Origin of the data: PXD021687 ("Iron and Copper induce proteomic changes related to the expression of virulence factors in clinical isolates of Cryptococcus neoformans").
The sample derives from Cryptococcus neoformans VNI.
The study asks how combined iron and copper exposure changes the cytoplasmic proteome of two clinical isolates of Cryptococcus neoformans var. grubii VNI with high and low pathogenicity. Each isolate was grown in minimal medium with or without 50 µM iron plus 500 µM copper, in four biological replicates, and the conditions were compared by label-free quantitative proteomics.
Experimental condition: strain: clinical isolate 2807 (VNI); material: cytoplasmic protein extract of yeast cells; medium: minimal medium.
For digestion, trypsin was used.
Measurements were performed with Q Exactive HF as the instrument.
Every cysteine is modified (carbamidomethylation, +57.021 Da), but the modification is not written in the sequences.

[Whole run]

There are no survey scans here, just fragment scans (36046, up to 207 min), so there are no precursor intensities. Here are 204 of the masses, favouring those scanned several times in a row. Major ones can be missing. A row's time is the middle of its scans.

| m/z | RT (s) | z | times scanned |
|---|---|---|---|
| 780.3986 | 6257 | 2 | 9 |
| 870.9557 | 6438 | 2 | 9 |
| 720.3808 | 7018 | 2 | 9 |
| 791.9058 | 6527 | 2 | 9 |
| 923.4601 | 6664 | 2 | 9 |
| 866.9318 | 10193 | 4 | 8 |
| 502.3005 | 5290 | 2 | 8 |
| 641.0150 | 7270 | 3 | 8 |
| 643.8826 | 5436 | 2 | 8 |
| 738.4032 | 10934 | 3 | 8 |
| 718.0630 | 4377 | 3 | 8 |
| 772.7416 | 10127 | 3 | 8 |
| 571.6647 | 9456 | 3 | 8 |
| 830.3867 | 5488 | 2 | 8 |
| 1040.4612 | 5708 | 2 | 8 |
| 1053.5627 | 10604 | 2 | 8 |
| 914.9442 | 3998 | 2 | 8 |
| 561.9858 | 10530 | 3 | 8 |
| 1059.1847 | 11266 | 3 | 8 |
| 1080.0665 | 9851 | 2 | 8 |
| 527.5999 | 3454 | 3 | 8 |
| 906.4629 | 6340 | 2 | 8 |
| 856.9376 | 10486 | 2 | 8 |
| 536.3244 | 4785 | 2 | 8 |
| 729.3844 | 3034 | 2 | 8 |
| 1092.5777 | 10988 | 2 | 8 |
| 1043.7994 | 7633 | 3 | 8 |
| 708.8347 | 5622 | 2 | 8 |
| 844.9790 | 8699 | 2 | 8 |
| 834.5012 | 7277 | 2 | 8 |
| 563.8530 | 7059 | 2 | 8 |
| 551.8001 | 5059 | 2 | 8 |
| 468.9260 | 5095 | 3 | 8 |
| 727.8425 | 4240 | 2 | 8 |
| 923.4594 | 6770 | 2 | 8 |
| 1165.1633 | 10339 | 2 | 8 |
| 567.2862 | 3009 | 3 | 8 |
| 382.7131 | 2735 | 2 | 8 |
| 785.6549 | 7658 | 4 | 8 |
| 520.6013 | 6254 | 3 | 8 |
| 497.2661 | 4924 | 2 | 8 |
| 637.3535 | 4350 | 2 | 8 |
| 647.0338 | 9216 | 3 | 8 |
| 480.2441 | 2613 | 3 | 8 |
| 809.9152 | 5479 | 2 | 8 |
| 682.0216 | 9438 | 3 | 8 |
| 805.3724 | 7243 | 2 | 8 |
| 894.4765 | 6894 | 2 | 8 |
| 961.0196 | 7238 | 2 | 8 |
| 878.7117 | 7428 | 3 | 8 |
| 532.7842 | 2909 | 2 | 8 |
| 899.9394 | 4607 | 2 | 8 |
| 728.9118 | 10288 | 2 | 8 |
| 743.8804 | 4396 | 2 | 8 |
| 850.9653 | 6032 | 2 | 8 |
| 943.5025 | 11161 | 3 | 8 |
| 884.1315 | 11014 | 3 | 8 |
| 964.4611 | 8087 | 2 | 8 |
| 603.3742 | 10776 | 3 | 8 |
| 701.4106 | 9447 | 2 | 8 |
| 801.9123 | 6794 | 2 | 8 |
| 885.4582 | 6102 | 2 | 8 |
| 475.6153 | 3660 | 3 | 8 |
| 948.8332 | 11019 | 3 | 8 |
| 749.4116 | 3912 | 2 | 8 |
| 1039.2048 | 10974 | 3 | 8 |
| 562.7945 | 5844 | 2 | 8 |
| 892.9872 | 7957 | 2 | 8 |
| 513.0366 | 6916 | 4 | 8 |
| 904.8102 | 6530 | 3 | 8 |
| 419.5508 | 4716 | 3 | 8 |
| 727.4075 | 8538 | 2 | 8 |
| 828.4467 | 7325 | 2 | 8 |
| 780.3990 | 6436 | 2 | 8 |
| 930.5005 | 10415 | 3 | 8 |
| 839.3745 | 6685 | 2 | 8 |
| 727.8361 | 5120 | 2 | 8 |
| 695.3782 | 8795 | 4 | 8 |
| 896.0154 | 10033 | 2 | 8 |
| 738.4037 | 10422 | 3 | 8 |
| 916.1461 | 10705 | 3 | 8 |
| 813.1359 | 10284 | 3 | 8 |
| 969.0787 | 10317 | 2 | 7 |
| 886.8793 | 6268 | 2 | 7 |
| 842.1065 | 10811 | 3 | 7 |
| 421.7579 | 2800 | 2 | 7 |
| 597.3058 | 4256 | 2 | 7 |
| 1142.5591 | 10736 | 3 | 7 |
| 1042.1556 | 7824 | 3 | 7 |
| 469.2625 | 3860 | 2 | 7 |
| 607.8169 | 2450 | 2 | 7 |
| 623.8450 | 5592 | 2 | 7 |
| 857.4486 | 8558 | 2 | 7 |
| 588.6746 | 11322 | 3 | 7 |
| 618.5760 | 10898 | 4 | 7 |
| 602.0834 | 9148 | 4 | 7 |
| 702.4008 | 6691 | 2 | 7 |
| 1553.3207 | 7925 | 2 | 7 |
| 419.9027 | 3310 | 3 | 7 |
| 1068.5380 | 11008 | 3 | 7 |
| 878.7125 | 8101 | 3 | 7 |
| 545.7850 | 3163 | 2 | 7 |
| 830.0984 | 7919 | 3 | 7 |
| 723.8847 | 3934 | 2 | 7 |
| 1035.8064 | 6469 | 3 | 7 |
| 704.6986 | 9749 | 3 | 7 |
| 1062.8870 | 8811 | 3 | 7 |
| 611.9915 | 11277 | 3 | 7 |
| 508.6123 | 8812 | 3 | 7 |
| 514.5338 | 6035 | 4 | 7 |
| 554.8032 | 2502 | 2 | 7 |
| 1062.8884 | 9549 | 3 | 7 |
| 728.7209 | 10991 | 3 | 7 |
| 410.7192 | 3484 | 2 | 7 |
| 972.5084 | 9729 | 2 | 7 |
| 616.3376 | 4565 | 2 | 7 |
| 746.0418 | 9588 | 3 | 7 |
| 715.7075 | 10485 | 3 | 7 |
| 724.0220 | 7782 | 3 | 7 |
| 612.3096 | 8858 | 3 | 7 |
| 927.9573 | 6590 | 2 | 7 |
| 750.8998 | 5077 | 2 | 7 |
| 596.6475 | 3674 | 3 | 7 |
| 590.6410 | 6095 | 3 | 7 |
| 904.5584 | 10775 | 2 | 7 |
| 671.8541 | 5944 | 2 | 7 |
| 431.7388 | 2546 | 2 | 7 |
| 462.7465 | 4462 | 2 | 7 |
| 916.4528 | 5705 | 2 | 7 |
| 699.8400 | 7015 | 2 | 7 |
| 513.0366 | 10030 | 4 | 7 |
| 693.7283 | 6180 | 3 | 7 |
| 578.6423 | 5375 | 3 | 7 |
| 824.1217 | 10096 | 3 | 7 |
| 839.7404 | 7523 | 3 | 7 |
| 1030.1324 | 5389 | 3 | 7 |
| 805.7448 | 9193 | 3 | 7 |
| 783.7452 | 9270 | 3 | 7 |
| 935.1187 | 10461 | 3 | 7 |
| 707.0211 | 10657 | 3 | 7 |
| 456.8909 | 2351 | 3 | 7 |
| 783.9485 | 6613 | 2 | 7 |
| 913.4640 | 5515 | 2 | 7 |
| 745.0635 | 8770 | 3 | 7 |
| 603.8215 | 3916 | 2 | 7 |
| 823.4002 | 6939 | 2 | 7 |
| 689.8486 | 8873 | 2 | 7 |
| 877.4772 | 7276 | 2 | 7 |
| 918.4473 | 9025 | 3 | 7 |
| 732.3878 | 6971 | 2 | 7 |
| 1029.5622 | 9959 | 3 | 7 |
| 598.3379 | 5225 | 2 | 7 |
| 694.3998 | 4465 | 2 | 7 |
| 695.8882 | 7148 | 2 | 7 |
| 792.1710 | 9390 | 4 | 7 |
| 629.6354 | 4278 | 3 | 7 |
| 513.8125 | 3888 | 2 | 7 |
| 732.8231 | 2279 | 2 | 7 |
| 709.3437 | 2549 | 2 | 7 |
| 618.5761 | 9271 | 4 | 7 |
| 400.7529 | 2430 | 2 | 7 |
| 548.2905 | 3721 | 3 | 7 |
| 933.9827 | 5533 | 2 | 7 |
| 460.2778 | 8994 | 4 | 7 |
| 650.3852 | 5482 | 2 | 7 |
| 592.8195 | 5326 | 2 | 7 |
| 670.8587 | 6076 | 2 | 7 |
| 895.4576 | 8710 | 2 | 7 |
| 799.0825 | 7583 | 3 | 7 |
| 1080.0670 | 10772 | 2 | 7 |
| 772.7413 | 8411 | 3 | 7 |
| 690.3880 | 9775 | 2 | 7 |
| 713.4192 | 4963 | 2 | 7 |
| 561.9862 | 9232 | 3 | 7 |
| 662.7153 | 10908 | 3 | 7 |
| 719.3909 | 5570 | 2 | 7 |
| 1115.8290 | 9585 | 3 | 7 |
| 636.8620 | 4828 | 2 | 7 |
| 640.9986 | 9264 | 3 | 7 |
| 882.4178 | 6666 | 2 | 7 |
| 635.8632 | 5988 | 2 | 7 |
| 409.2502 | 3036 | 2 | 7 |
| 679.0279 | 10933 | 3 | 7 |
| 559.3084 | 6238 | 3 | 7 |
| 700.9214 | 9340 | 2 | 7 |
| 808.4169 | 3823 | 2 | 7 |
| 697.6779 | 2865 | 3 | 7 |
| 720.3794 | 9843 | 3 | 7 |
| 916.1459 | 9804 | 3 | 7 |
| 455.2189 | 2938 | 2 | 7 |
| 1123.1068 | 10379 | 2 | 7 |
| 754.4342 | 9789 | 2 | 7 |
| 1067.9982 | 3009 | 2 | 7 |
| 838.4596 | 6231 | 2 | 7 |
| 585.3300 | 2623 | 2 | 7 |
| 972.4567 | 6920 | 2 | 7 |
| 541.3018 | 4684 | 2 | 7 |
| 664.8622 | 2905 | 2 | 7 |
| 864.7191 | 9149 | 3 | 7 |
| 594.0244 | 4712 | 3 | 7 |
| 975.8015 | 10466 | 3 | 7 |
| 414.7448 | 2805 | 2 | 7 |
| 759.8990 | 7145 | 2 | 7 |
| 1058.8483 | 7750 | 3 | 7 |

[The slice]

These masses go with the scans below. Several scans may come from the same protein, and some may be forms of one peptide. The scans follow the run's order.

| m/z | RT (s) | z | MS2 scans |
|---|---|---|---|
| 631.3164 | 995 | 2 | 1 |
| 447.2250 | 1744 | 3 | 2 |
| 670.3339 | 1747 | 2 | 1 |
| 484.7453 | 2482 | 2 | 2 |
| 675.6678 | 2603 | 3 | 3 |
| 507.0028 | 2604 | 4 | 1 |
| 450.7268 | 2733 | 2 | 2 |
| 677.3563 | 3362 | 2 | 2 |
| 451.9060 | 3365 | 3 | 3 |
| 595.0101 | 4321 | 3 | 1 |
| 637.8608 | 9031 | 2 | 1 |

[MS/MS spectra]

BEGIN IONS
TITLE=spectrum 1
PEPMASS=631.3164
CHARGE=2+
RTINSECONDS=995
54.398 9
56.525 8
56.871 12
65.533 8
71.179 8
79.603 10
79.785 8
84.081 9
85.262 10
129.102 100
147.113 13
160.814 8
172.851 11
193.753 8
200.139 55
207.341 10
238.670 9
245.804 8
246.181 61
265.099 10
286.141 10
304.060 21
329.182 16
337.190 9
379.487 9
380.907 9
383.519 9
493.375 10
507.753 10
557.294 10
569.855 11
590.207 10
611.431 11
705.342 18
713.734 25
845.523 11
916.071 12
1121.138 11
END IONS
Match: AKEEVTGGEDVK (0.90)
Source protein: Nucleosome assembly protein 1-like 1 (CNAG_02091, J9VML6)
Annotated peaks: {"129.102": "y1-H2O", "246.181": "y2", "200.139": "b2", "705.342": "y7", "329.182": "b3", "147.113": "y1", "557.294": "b5", "84.081": "Imm-K-NH3"}

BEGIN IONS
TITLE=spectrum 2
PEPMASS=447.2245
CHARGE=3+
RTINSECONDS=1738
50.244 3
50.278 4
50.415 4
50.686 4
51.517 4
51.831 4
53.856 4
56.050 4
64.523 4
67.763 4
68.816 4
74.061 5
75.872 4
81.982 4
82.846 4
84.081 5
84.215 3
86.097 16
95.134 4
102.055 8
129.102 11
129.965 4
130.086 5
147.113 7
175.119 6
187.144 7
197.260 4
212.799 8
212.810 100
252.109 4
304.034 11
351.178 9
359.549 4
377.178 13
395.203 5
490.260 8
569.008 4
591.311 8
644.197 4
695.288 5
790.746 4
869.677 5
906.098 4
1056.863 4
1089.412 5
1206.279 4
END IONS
Match: NHVPTAETISDR (0.99)
Source protein: Nucleosome assembly protein 1-like 1 (CNAG_02091, J9VML6)
Annotated peaks: {"86.097": "Imm-L/I", "377.178": "y3", "351.178": "b3", "102.055": "Imm-E", "591.311": "y5", "490.260": "y4", "175.119": "y1", "74.061": "Imm-T", "252.109": "b2"}

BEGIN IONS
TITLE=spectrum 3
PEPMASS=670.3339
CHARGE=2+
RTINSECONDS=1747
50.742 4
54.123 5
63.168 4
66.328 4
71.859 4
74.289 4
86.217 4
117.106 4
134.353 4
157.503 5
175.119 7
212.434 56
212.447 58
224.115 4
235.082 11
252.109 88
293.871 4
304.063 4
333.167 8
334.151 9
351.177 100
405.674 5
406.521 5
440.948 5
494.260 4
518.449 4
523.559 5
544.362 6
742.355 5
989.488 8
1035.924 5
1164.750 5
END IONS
The same neutral mass as scan 2, at another charge and at about the same time. Recurring here: that scan's b2, b3 and y1.
Match: NHVPTAETISDR (0.90)
Source protein: Nucleosome assembly protein 1-like 1 (CNAG_02091, J9VML6)
Annotated peaks: {"351.177": "b3", "252.109": "b2", "235.082": "b2-NH3", "334.151": "b3-NH3", "333.167": "b3-H2O", "989.488": "y9", "175.119": "y1", "224.115": "a2"}

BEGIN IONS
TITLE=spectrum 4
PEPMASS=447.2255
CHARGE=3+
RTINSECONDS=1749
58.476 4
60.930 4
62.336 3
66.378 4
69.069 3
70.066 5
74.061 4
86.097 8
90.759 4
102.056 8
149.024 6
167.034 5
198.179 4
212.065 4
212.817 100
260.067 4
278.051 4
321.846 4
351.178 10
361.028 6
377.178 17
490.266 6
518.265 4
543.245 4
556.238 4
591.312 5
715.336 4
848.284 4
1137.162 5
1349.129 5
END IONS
Same precursor as scan 2 and at about the same time. Shared peaks include scan 2's b3, y3, y4 and y5.
Match: NHVPTAETISDR (0.90)
Source protein: Nucleosome assembly protein 1-like 1 (CNAG_02091, J9VML6)
Annotated peaks: {"377.178": "y3", "351.178": "b3", "102.056": "Imm-E", "86.097": "Imm-L/I", "490.266": "y4", "591.312": "y5", "70.066": "Imm-P", "74.061": "Imm-T"}

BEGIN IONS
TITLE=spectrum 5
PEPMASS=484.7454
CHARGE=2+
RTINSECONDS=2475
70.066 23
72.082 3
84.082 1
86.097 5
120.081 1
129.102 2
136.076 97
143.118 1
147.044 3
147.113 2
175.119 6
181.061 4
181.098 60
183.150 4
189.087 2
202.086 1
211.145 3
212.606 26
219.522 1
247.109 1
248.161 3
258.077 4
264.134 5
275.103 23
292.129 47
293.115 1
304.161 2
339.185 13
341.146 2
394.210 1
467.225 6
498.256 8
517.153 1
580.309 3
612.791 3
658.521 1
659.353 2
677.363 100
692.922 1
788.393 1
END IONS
Match: YQPLYER (0.99)
Source protein: Nucleosome assembly protein 1-like 1 (CNAG_02091, J9VML6)
Annotated peaks: {"677.363": "y5", "136.076": "Imm-Y", "292.129": "b2", "70.066": "Imm-P", "275.103": "b2-NH3", "339.185": "y5 2+", "467.225": "y3", "175.119": "y1", "264.134": "a2", "86.097": "Imm-L/I", "183.150": "internal PL-CO", "580.309": "y4", "211.145": "internal PL", "304.161": "y2", "659.353": "y5-H2O", "788.393": "y6-NH3", "394.210": "y6-H2O 2+", "293.115": "internal YE"}

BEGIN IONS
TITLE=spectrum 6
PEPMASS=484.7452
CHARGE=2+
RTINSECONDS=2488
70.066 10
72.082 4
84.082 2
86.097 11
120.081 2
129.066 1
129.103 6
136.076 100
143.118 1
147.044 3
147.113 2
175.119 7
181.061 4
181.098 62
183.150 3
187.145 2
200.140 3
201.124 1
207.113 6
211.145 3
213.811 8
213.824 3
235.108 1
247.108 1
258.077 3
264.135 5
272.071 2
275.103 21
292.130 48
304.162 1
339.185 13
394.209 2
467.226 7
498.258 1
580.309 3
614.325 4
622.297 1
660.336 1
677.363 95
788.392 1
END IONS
The same precursor as scan 5 and at about the same time. Shared peaks include that scan's b2, y1, y2, y3, y4, y5 and y5 2+.
Match: YQPLYER (0.99)
Source protein: Nucleosome assembly protein 1-like 1 (CNAG_02091, J9VML6)
Annotated peaks: {"136.076": "Imm-Y", "677.363": "y5", "292.130": "b2", "275.103": "b2-NH3", "339.185": "y5 2+", "86.097": "Imm-L/I", "70.066": "Imm-P", "175.119": "y1", "467.226": "y3", "264.135": "a2", "183.150": "internal PL-CO", "580.309": "y4", "211.145": "internal PL", "394.209": "y6-H2O 2+", "788.392": "y6-NH3", "304.162": "y2", "660.336": "y5-NH3"}

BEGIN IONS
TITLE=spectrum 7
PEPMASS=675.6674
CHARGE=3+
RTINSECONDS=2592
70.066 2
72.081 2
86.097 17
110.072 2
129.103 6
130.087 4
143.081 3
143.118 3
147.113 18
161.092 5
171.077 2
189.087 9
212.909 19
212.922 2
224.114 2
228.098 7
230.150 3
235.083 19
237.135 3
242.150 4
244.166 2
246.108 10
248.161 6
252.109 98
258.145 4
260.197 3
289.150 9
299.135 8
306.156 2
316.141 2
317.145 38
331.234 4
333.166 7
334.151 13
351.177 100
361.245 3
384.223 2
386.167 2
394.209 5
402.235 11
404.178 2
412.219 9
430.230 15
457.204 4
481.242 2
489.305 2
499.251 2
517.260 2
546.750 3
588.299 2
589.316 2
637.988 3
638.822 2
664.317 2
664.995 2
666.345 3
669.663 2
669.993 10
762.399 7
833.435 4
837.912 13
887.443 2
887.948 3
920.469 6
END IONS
Match: NHVPTAETISDRDEEALK (0.90)
Source protein: Nucleosome assembly protein 1-like 1 (CNAG_02091, J9VML6)
Annotated peaks: {"351.177": "b3", "252.109": "b2", "235.083": "b2-NH3", "147.113": "y1", "86.097": "Imm-L/I", "334.151": "b3-NH3", "837.912": "y15 2+", "669.993": "precursor-NH3 3+", "333.166": "b3-H2O", "129.103": "y1-H2O", "331.234": "y3", "130.087": "y1-NH3", "887.948": "y16 2+ isotope", "260.197": "y2", "237.135": "internal HV", "224.114": "a2", "588.299": "y10 2+", "110.072": "Imm-H", "669.663": "precursor-H2O 3+", "70.066": "Imm-P", "72.081": "Imm-V", "887.443": "y16 2+", "589.316": "y5", "638.822": "y11 2+"}

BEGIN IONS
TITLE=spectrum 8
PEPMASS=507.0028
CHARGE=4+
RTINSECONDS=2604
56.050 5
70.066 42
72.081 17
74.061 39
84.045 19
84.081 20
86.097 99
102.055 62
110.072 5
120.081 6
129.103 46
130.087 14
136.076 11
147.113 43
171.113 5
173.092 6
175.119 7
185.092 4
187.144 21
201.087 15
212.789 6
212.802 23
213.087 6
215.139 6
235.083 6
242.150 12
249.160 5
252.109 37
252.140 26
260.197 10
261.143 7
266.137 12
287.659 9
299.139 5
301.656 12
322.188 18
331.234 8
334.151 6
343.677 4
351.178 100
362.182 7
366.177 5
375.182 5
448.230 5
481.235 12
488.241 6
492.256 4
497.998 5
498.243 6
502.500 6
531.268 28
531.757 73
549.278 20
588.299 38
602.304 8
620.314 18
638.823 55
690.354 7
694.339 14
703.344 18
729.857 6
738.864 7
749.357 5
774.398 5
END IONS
Same neutral mass as scan 7, in a different charge state and at about the same time. Recurring here: that scan's b2, b3, y1, y2, y3, y10 2+ and y11 2+.
Match: NHVPTAETISDRDEEALK (0.99)
Source protein: Nucleosome assembly protein 1-like 1 (CNAG_02091, J9VML6)
Annotated peaks: {"351.178": "b3", "86.097": "Imm-L/I", "531.757": "y9 2+", "102.055": "Imm-E", "638.823": "y11 2+", "129.103": "y1-H2O", "147.113": "y1", "70.066": "Imm-P", "74.061": "y1 2+", "588.299": "y10 2+", "252.109": "b2", "531.268": "b5-H2O", "187.144": "internal TI-CO", "84.081": "Imm-K-NH3", "549.278": "b5", "84.045": "Imm-E-H2O", "703.344": "y12 2+", "620.314": "b6", "72.081": "Imm-V", "201.087": "internal AE", "694.339": "y12-H2O 2+", "130.087": "y1-NH3", "301.656": "b6-H2O 2+", "266.137": "b5-H2O 2+", "260.197": "y2", "331.234": "y3", "602.304": "b6-H2O", "738.864": "y13 2+", "729.857": "y13-H2O 2+", "334.151": "b3-NH3", "173.092": "internal TA", "502.500": "precursor-H2O 4+", "488.241": "y8 2+", "215.139": "internal TI", "235.083": "b2-NH3", "749.357": "b7", "366.177": "b7-H2O 2+", "110.072": "Imm-H", "448.230": "b4", "375.182": "b7 2+"}

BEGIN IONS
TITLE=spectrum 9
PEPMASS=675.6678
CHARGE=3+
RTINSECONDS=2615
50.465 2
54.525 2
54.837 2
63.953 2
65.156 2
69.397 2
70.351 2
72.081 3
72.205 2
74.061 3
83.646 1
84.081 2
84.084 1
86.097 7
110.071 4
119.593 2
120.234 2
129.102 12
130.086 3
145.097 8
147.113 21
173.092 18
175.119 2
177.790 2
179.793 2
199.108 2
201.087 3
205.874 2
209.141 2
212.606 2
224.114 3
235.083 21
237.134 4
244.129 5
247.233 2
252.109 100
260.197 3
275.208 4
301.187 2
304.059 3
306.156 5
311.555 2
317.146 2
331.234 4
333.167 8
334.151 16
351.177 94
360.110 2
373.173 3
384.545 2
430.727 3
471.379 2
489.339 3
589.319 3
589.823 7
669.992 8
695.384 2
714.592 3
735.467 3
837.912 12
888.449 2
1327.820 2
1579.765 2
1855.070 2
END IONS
The same neutral mass as scan 8, at another charge and at about the same time. The peaks in common include that scan's b2, b3, y1, y1 2+, y2 and y3.
Match: NHVPTAETISDRDEEALK (0.90)
Source protein: Nucleosome assembly protein 1-like 1 (CNAG_02091, J9VML6)
Annotated peaks: {"252.109": "b2", "351.177": "b3", "147.113": "y1", "235.083": "b2-NH3", "173.092": "internal TA", "334.151": "b3-NH3", "129.102": "y1-H2O", "837.912": "y15 2+", "145.097": "internal TA-CO", "333.167": "b3-H2O", "669.992": "precursor-NH3 3+", "86.097": "Imm-L/I", "331.234": "y3", "110.071": "Imm-H", "237.134": "internal HV", "224.114": "a2", "130.086": "y1-NH3", "72.081": "Imm-V", "74.061": "y1 2+", "589.319": "y5", "201.087": "internal AE", "430.727": "y7 2+", "260.197": "y2", "84.081": "Imm-K-NH3", "199.108": "internal PT", "209.141": "internal HV-CO"}

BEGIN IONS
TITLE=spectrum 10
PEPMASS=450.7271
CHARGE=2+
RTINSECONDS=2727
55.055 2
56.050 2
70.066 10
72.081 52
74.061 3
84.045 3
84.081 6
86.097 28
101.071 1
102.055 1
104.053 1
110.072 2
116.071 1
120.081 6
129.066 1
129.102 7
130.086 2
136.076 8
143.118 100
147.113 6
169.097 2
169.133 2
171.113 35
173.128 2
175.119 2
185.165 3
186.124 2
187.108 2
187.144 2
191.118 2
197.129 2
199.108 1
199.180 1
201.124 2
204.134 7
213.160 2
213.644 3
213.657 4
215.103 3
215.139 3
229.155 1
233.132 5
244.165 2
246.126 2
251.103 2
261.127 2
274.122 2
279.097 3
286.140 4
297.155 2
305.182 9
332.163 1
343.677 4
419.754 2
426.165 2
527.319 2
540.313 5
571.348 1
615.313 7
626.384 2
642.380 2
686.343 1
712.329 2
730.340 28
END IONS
Match: AVDYFTGK (0.99)
Source protein: Nucleosome assembly protein 1-like 1 (CNAG_02091, J9VML6)
Annotated peaks: {"143.118": "a2", "72.081": "Imm-V", "171.113": "b2", "730.340": "y6", "305.182": "y3", "136.076": "Imm-Y", "129.102": "y1-H2O", "204.134": "y2", "615.313": "y5", "120.081": "Imm-F", "147.113": "y1", "84.081": "Imm-K-NH3", "286.140": "b3", "74.061": "Imm-T", "279.097": "internal DY", "215.103": "internal VD", "712.329": "y6-H2O", "186.124": "y2-H2O", "187.108": "y2-NH3", "426.165": "internal DYF", "130.086": "y1-NH3", "251.103": "internal DY-CO"}

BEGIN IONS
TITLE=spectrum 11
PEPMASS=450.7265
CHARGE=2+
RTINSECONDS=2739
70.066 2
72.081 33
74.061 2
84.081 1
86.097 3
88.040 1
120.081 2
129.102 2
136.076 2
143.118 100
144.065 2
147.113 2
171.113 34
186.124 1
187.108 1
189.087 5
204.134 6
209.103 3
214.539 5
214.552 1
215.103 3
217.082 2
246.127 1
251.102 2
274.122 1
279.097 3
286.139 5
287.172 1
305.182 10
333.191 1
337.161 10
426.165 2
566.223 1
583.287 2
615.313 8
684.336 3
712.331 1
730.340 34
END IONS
Same precursor as scan 10 and at about the same time. Shared peaks include that scan's b2, b3, y1, y2, y3, y5 and y6.
Match: AVDYFTGK (0.99)
Source protein: Nucleosome assembly protein 1-like 1 (CNAG_02091, J9VML6)
Annotated peaks: {"143.118": "a2", "171.113": "b2", "730.340": "y6", "72.081": "Imm-V", "305.182": "y3", "615.313": "y5", "204.134": "y2", "286.139": "b3", "215.103": "internal VD", "279.097": "internal DY", "251.102": "internal DY-CO", "426.165": "internal DYF", "147.113": "y1", "129.102": "y1-H2O", "120.081": "Imm-F", "136.076": "Imm-Y", "74.061": "Imm-T", "84.081": "Imm-K-NH3", "187.108": "y2-NH3", "186.124": "y2-H2O", "712.331": "y6-H2O", "287.172": "y3-H2O", "88.040": "Imm-D"}

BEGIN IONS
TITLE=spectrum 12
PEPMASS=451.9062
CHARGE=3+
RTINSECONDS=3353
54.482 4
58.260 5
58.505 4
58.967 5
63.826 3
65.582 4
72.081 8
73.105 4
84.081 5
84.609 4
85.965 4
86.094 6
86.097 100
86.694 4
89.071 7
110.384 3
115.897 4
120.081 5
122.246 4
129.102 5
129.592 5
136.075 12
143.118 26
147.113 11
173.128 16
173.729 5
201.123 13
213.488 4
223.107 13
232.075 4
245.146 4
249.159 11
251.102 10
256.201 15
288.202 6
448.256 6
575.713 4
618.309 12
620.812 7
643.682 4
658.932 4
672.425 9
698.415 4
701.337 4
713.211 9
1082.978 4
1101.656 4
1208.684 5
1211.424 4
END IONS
Match: LSYLDGEKPGFK (0.90)
Source protein: Nucleosome assembly protein 1-like 1 (CNAG_02091, J9VML6)
Annotated peaks: {"86.097": "Imm-L/I", "173.128": "a2", "201.123": "b2", "223.107": "internal SY-CO", "136.075": "Imm-Y", "147.113": "y1", "251.102": "internal SY", "620.812": "y11 2+", "448.256": "y4", "129.102": "y1-H2O", "84.081": "Imm-K-NH3", "120.081": "Imm-F"}

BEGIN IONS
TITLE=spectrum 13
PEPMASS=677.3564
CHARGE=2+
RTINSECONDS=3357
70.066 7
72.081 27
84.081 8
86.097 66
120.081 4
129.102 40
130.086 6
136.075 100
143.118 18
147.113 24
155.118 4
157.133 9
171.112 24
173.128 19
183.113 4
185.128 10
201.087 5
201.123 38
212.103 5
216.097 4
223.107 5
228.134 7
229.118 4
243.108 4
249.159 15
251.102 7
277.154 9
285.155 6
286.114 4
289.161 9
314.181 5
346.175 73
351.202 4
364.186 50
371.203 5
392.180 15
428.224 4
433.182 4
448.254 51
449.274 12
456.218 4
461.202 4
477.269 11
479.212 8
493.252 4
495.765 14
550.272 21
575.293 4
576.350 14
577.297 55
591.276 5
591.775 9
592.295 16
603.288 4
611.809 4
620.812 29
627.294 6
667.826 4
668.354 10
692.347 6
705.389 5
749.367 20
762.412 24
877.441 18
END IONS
The same neutral mass as scan 12, at another charge and at about the same time. The peaks in common include scan 12's b2, y1, y4 and y11 2+.
Match: LSYLDGEKPGFK (0.99)
Source protein: Nucleosome assembly protein 1-like 1 (CNAG_02091, J9VML6)
Annotated peaks: {"136.075": "Imm-Y", "346.175": "b3-H2O", "86.097": "Imm-L/I", "577.297": "y10 2+", "448.254": "y4", "364.186": "b3", "129.102": "y1-H2O", "201.123": "b2", "620.812": "y11 2+", "147.113": "y1", "762.412": "y7", "173.128": "a2", "877.441": "y8", "592.295": "b5", "392.180": "internal YLD", "576.350": "y5", "495.765": "y9 2+", "449.274": "a4", "477.269": "b4", "668.354": "precursor-H2O 2+", "277.154": "y2-NH3", "84.081": "Imm-K-NH3", "479.212": "internal SYLD", "70.066": "Imm-P", "251.102": "internal SY", "130.086": "y1-NH3", "705.389": "y6", "223.107": "internal SY-CO", "351.202": "y3", "493.252": "b9-H2O 2+", "183.113": "b2-H2O", "229.118": "internal LD", "611.809": "y11-H2O 2+", "120.081": "Imm-F"}

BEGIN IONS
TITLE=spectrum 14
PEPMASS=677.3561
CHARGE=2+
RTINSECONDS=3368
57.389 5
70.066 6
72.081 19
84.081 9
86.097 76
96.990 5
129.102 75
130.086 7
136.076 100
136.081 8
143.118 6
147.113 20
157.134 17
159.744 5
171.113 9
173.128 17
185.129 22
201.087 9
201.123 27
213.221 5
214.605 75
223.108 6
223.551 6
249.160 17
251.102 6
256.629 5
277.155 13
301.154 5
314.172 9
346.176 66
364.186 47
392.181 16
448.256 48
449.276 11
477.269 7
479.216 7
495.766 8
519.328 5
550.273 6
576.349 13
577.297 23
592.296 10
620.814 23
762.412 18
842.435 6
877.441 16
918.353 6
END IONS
The same precursor as scan 13 and at about the same time. Recurring here: that scan's y1, y4, y5, y7, y8, y9 2+, y10 2+ and y11 2+.
Match: LSYLDGEKPGFK (0.99)
Source protein: Nucleosome assembly protein 1-like 1 (CNAG_02091, J9VML6)
Annotated peaks: {"136.076": "Imm-Y", "86.097": "Imm-L/I", "129.102": "y1-H2O", "346.176": "b3-H2O", "448.256": "y4", "364.186": "b3", "201.123": "b2", "620.814": "y11 2+", "577.297": "y10 2+", "147.113": "y1", "762.412": "y7", "173.128": "a2", "877.441": "y8", "392.181": "internal YLD", "576.349": "y5", "277.155": "y2-NH3", "449.276": "a4", "592.296": "b5", "84.081": "Imm-K-NH3", "495.766": "y9 2+", "477.269": "b4", "130.086": "y1-NH3", "479.216": "internal SYLD", "70.066": "Imm-P", "251.102": "internal SY", "223.108": "internal SY-CO"}

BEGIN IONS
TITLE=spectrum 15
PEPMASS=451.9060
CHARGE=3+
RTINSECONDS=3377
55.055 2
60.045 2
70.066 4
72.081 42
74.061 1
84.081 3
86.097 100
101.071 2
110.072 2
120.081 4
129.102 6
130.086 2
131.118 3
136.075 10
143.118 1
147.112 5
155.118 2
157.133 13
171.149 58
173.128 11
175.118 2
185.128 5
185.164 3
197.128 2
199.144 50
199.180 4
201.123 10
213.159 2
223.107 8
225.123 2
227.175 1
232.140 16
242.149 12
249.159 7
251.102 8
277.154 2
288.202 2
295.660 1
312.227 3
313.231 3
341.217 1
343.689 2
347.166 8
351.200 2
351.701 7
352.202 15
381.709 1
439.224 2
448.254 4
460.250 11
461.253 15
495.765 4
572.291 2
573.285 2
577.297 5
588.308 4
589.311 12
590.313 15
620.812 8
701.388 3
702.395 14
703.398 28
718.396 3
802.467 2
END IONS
Same precursor as scan 12 and at about the same time. The peaks in common include scan 12's b2, y1, y4 and y11 2+.
Match: LSYLDGEKPGFK (0.99)
Source protein: Nucleosome assembly protein 1-like 1 (CNAG_02091, J9VML6)
Annotated peaks: {"86.097": "Imm-L/I", "173.128": "a2", "201.123": "b2", "136.075": "Imm-Y", "620.812": "y11 2+", "129.102": "y1-H2O", "147.112": "y1", "577.297": "y10 2+", "448.254": "y4", "70.066": "Imm-P", "120.081": "Imm-F", "495.765": "y9 2+", "84.081": "Imm-K-NH3", "60.045": "Imm-S", "277.154": "y2-NH3", "351.200": "y3", "439.224": "y8 2+", "130.086": "y1-NH3", "381.709": "y7 2+", "74.061": "y1 2+"}

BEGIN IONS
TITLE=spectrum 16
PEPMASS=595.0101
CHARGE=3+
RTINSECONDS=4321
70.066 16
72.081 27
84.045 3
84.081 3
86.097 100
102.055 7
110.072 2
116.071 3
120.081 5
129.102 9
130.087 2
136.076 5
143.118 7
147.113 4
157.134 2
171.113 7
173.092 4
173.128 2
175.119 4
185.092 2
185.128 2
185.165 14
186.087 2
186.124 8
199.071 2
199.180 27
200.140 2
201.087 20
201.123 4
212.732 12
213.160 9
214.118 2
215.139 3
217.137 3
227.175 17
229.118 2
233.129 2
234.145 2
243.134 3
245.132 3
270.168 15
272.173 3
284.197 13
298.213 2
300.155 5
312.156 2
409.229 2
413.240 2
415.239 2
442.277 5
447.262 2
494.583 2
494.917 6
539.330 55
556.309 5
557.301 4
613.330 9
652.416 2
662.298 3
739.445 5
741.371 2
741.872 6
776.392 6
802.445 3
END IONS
Match: LVGKPSGYIESLPPAVR (0.85)
Source protein: Nucleosome assembly protein 1-like 1 (CNAG_02091, J9VML6)
Annotated peaks: {"86.097": "Imm-L/I", "539.330": "y5", "72.081": "Imm-V", "70.066": "Imm-P", "270.168": "y5 2+", "185.165": "a2", "213.160": "b2", "186.124": "internal GK", "171.113": "internal AV", "143.118": "internal AV-CO", "102.055": "Imm-E", "739.445": "y7", "442.277": "y4", "136.076": "Imm-Y", "557.301": "b11-H2O 2+", "201.123": "internal SL", "175.119": "y1", "84.081": "Imm-K-NH3", "84.045": "Imm-E-H2O", "802.445": "b8", "215.139": "internal IE-CO", "243.134": "internal IE", "173.128": "internal SL-CO", "652.416": "y6", "185.092": "internal PS"}

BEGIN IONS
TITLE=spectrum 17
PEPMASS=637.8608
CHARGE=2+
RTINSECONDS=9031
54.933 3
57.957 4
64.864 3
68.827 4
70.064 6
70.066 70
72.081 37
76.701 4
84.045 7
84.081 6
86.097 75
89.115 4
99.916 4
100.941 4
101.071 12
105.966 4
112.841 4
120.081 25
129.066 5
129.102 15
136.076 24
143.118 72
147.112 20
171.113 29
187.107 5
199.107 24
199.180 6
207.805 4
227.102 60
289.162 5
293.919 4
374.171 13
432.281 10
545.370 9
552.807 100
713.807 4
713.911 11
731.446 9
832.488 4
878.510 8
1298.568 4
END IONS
Match: GIPEFWLTALK (0.99)
Source protein: Nucleosome assembly protein 1-like 1 (CNAG_02091, J9VML6)
Annotated peaks: {"552.807": "y9 2+", "86.097": "Imm-L/I", "143.118": "a2", "70.066": "Imm-P", "227.102": "internal PE", "171.113": "b2", "120.081": "Imm-F", "199.107": "internal PE-CO", "147.112": "y1", "129.102": "y1-H2O", "374.171": "internal PEF", "432.281": "y4", "731.446": "y6", "545.370": "y5", "878.510": "y7", "84.045": "Imm-E-H2O", "84.081": "Imm-K-NH3"}

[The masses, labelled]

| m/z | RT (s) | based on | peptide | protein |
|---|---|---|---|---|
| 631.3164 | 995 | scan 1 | AKEEVTGGEDVK | Nucleosome assembly protein 1-like 1 (J9VML6) |
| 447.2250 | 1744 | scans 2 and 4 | NHVPTAETISDR | Nucleosome assembly protein 1-like 1 (J9VML6) |
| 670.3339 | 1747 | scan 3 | NHVPTAETISDR | Nucleosome assembly protein 1-like 1 (J9VML6) |
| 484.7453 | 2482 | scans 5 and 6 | YQPLYER | Nucleosome assembly protein 1-like 1 (J9VML6) |
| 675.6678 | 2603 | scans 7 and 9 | NHVPTAETISDRDEEALK | Nucleosome assembly protein 1-like 1 (J9VML6) |
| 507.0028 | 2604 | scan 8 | NHVPTAETISDRDEEALK | Nucleosome assembly protein 1-like 1 (J9VML6) |
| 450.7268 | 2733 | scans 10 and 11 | AVDYFTGK | Nucleosome assembly protein 1-like 1 (J9VML6) |
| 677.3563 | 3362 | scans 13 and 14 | LSYLDGEKPGFK | Nucleosome assembly protein 1-like 1 (J9VML6) |
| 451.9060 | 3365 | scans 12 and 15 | LSYLDGEKPGFK | Nucleosome assembly protein 1-like 1 (J9VML6) |
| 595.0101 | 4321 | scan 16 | LVGKPSGYIESLPPAVR | Nucleosome assembly protein 1-like 1 (J9VML6) |
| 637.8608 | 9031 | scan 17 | GIPEFWLTALK | Nucleosome assembly protein 1-like 1 (J9VML6) |

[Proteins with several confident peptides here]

- Scans 1, 2, 3, 4, 5, 6, 7, 8, 9, 10, 11, 12, 13, 14, 15, 16 and 17: 8 peptides of Nucleosome assembly protein 1-like 1 (CNAG_02091, J9VML6). These scans cover residues 86-102, 137-143, 180-220, 227-238 and 367-374 of its 399 residues.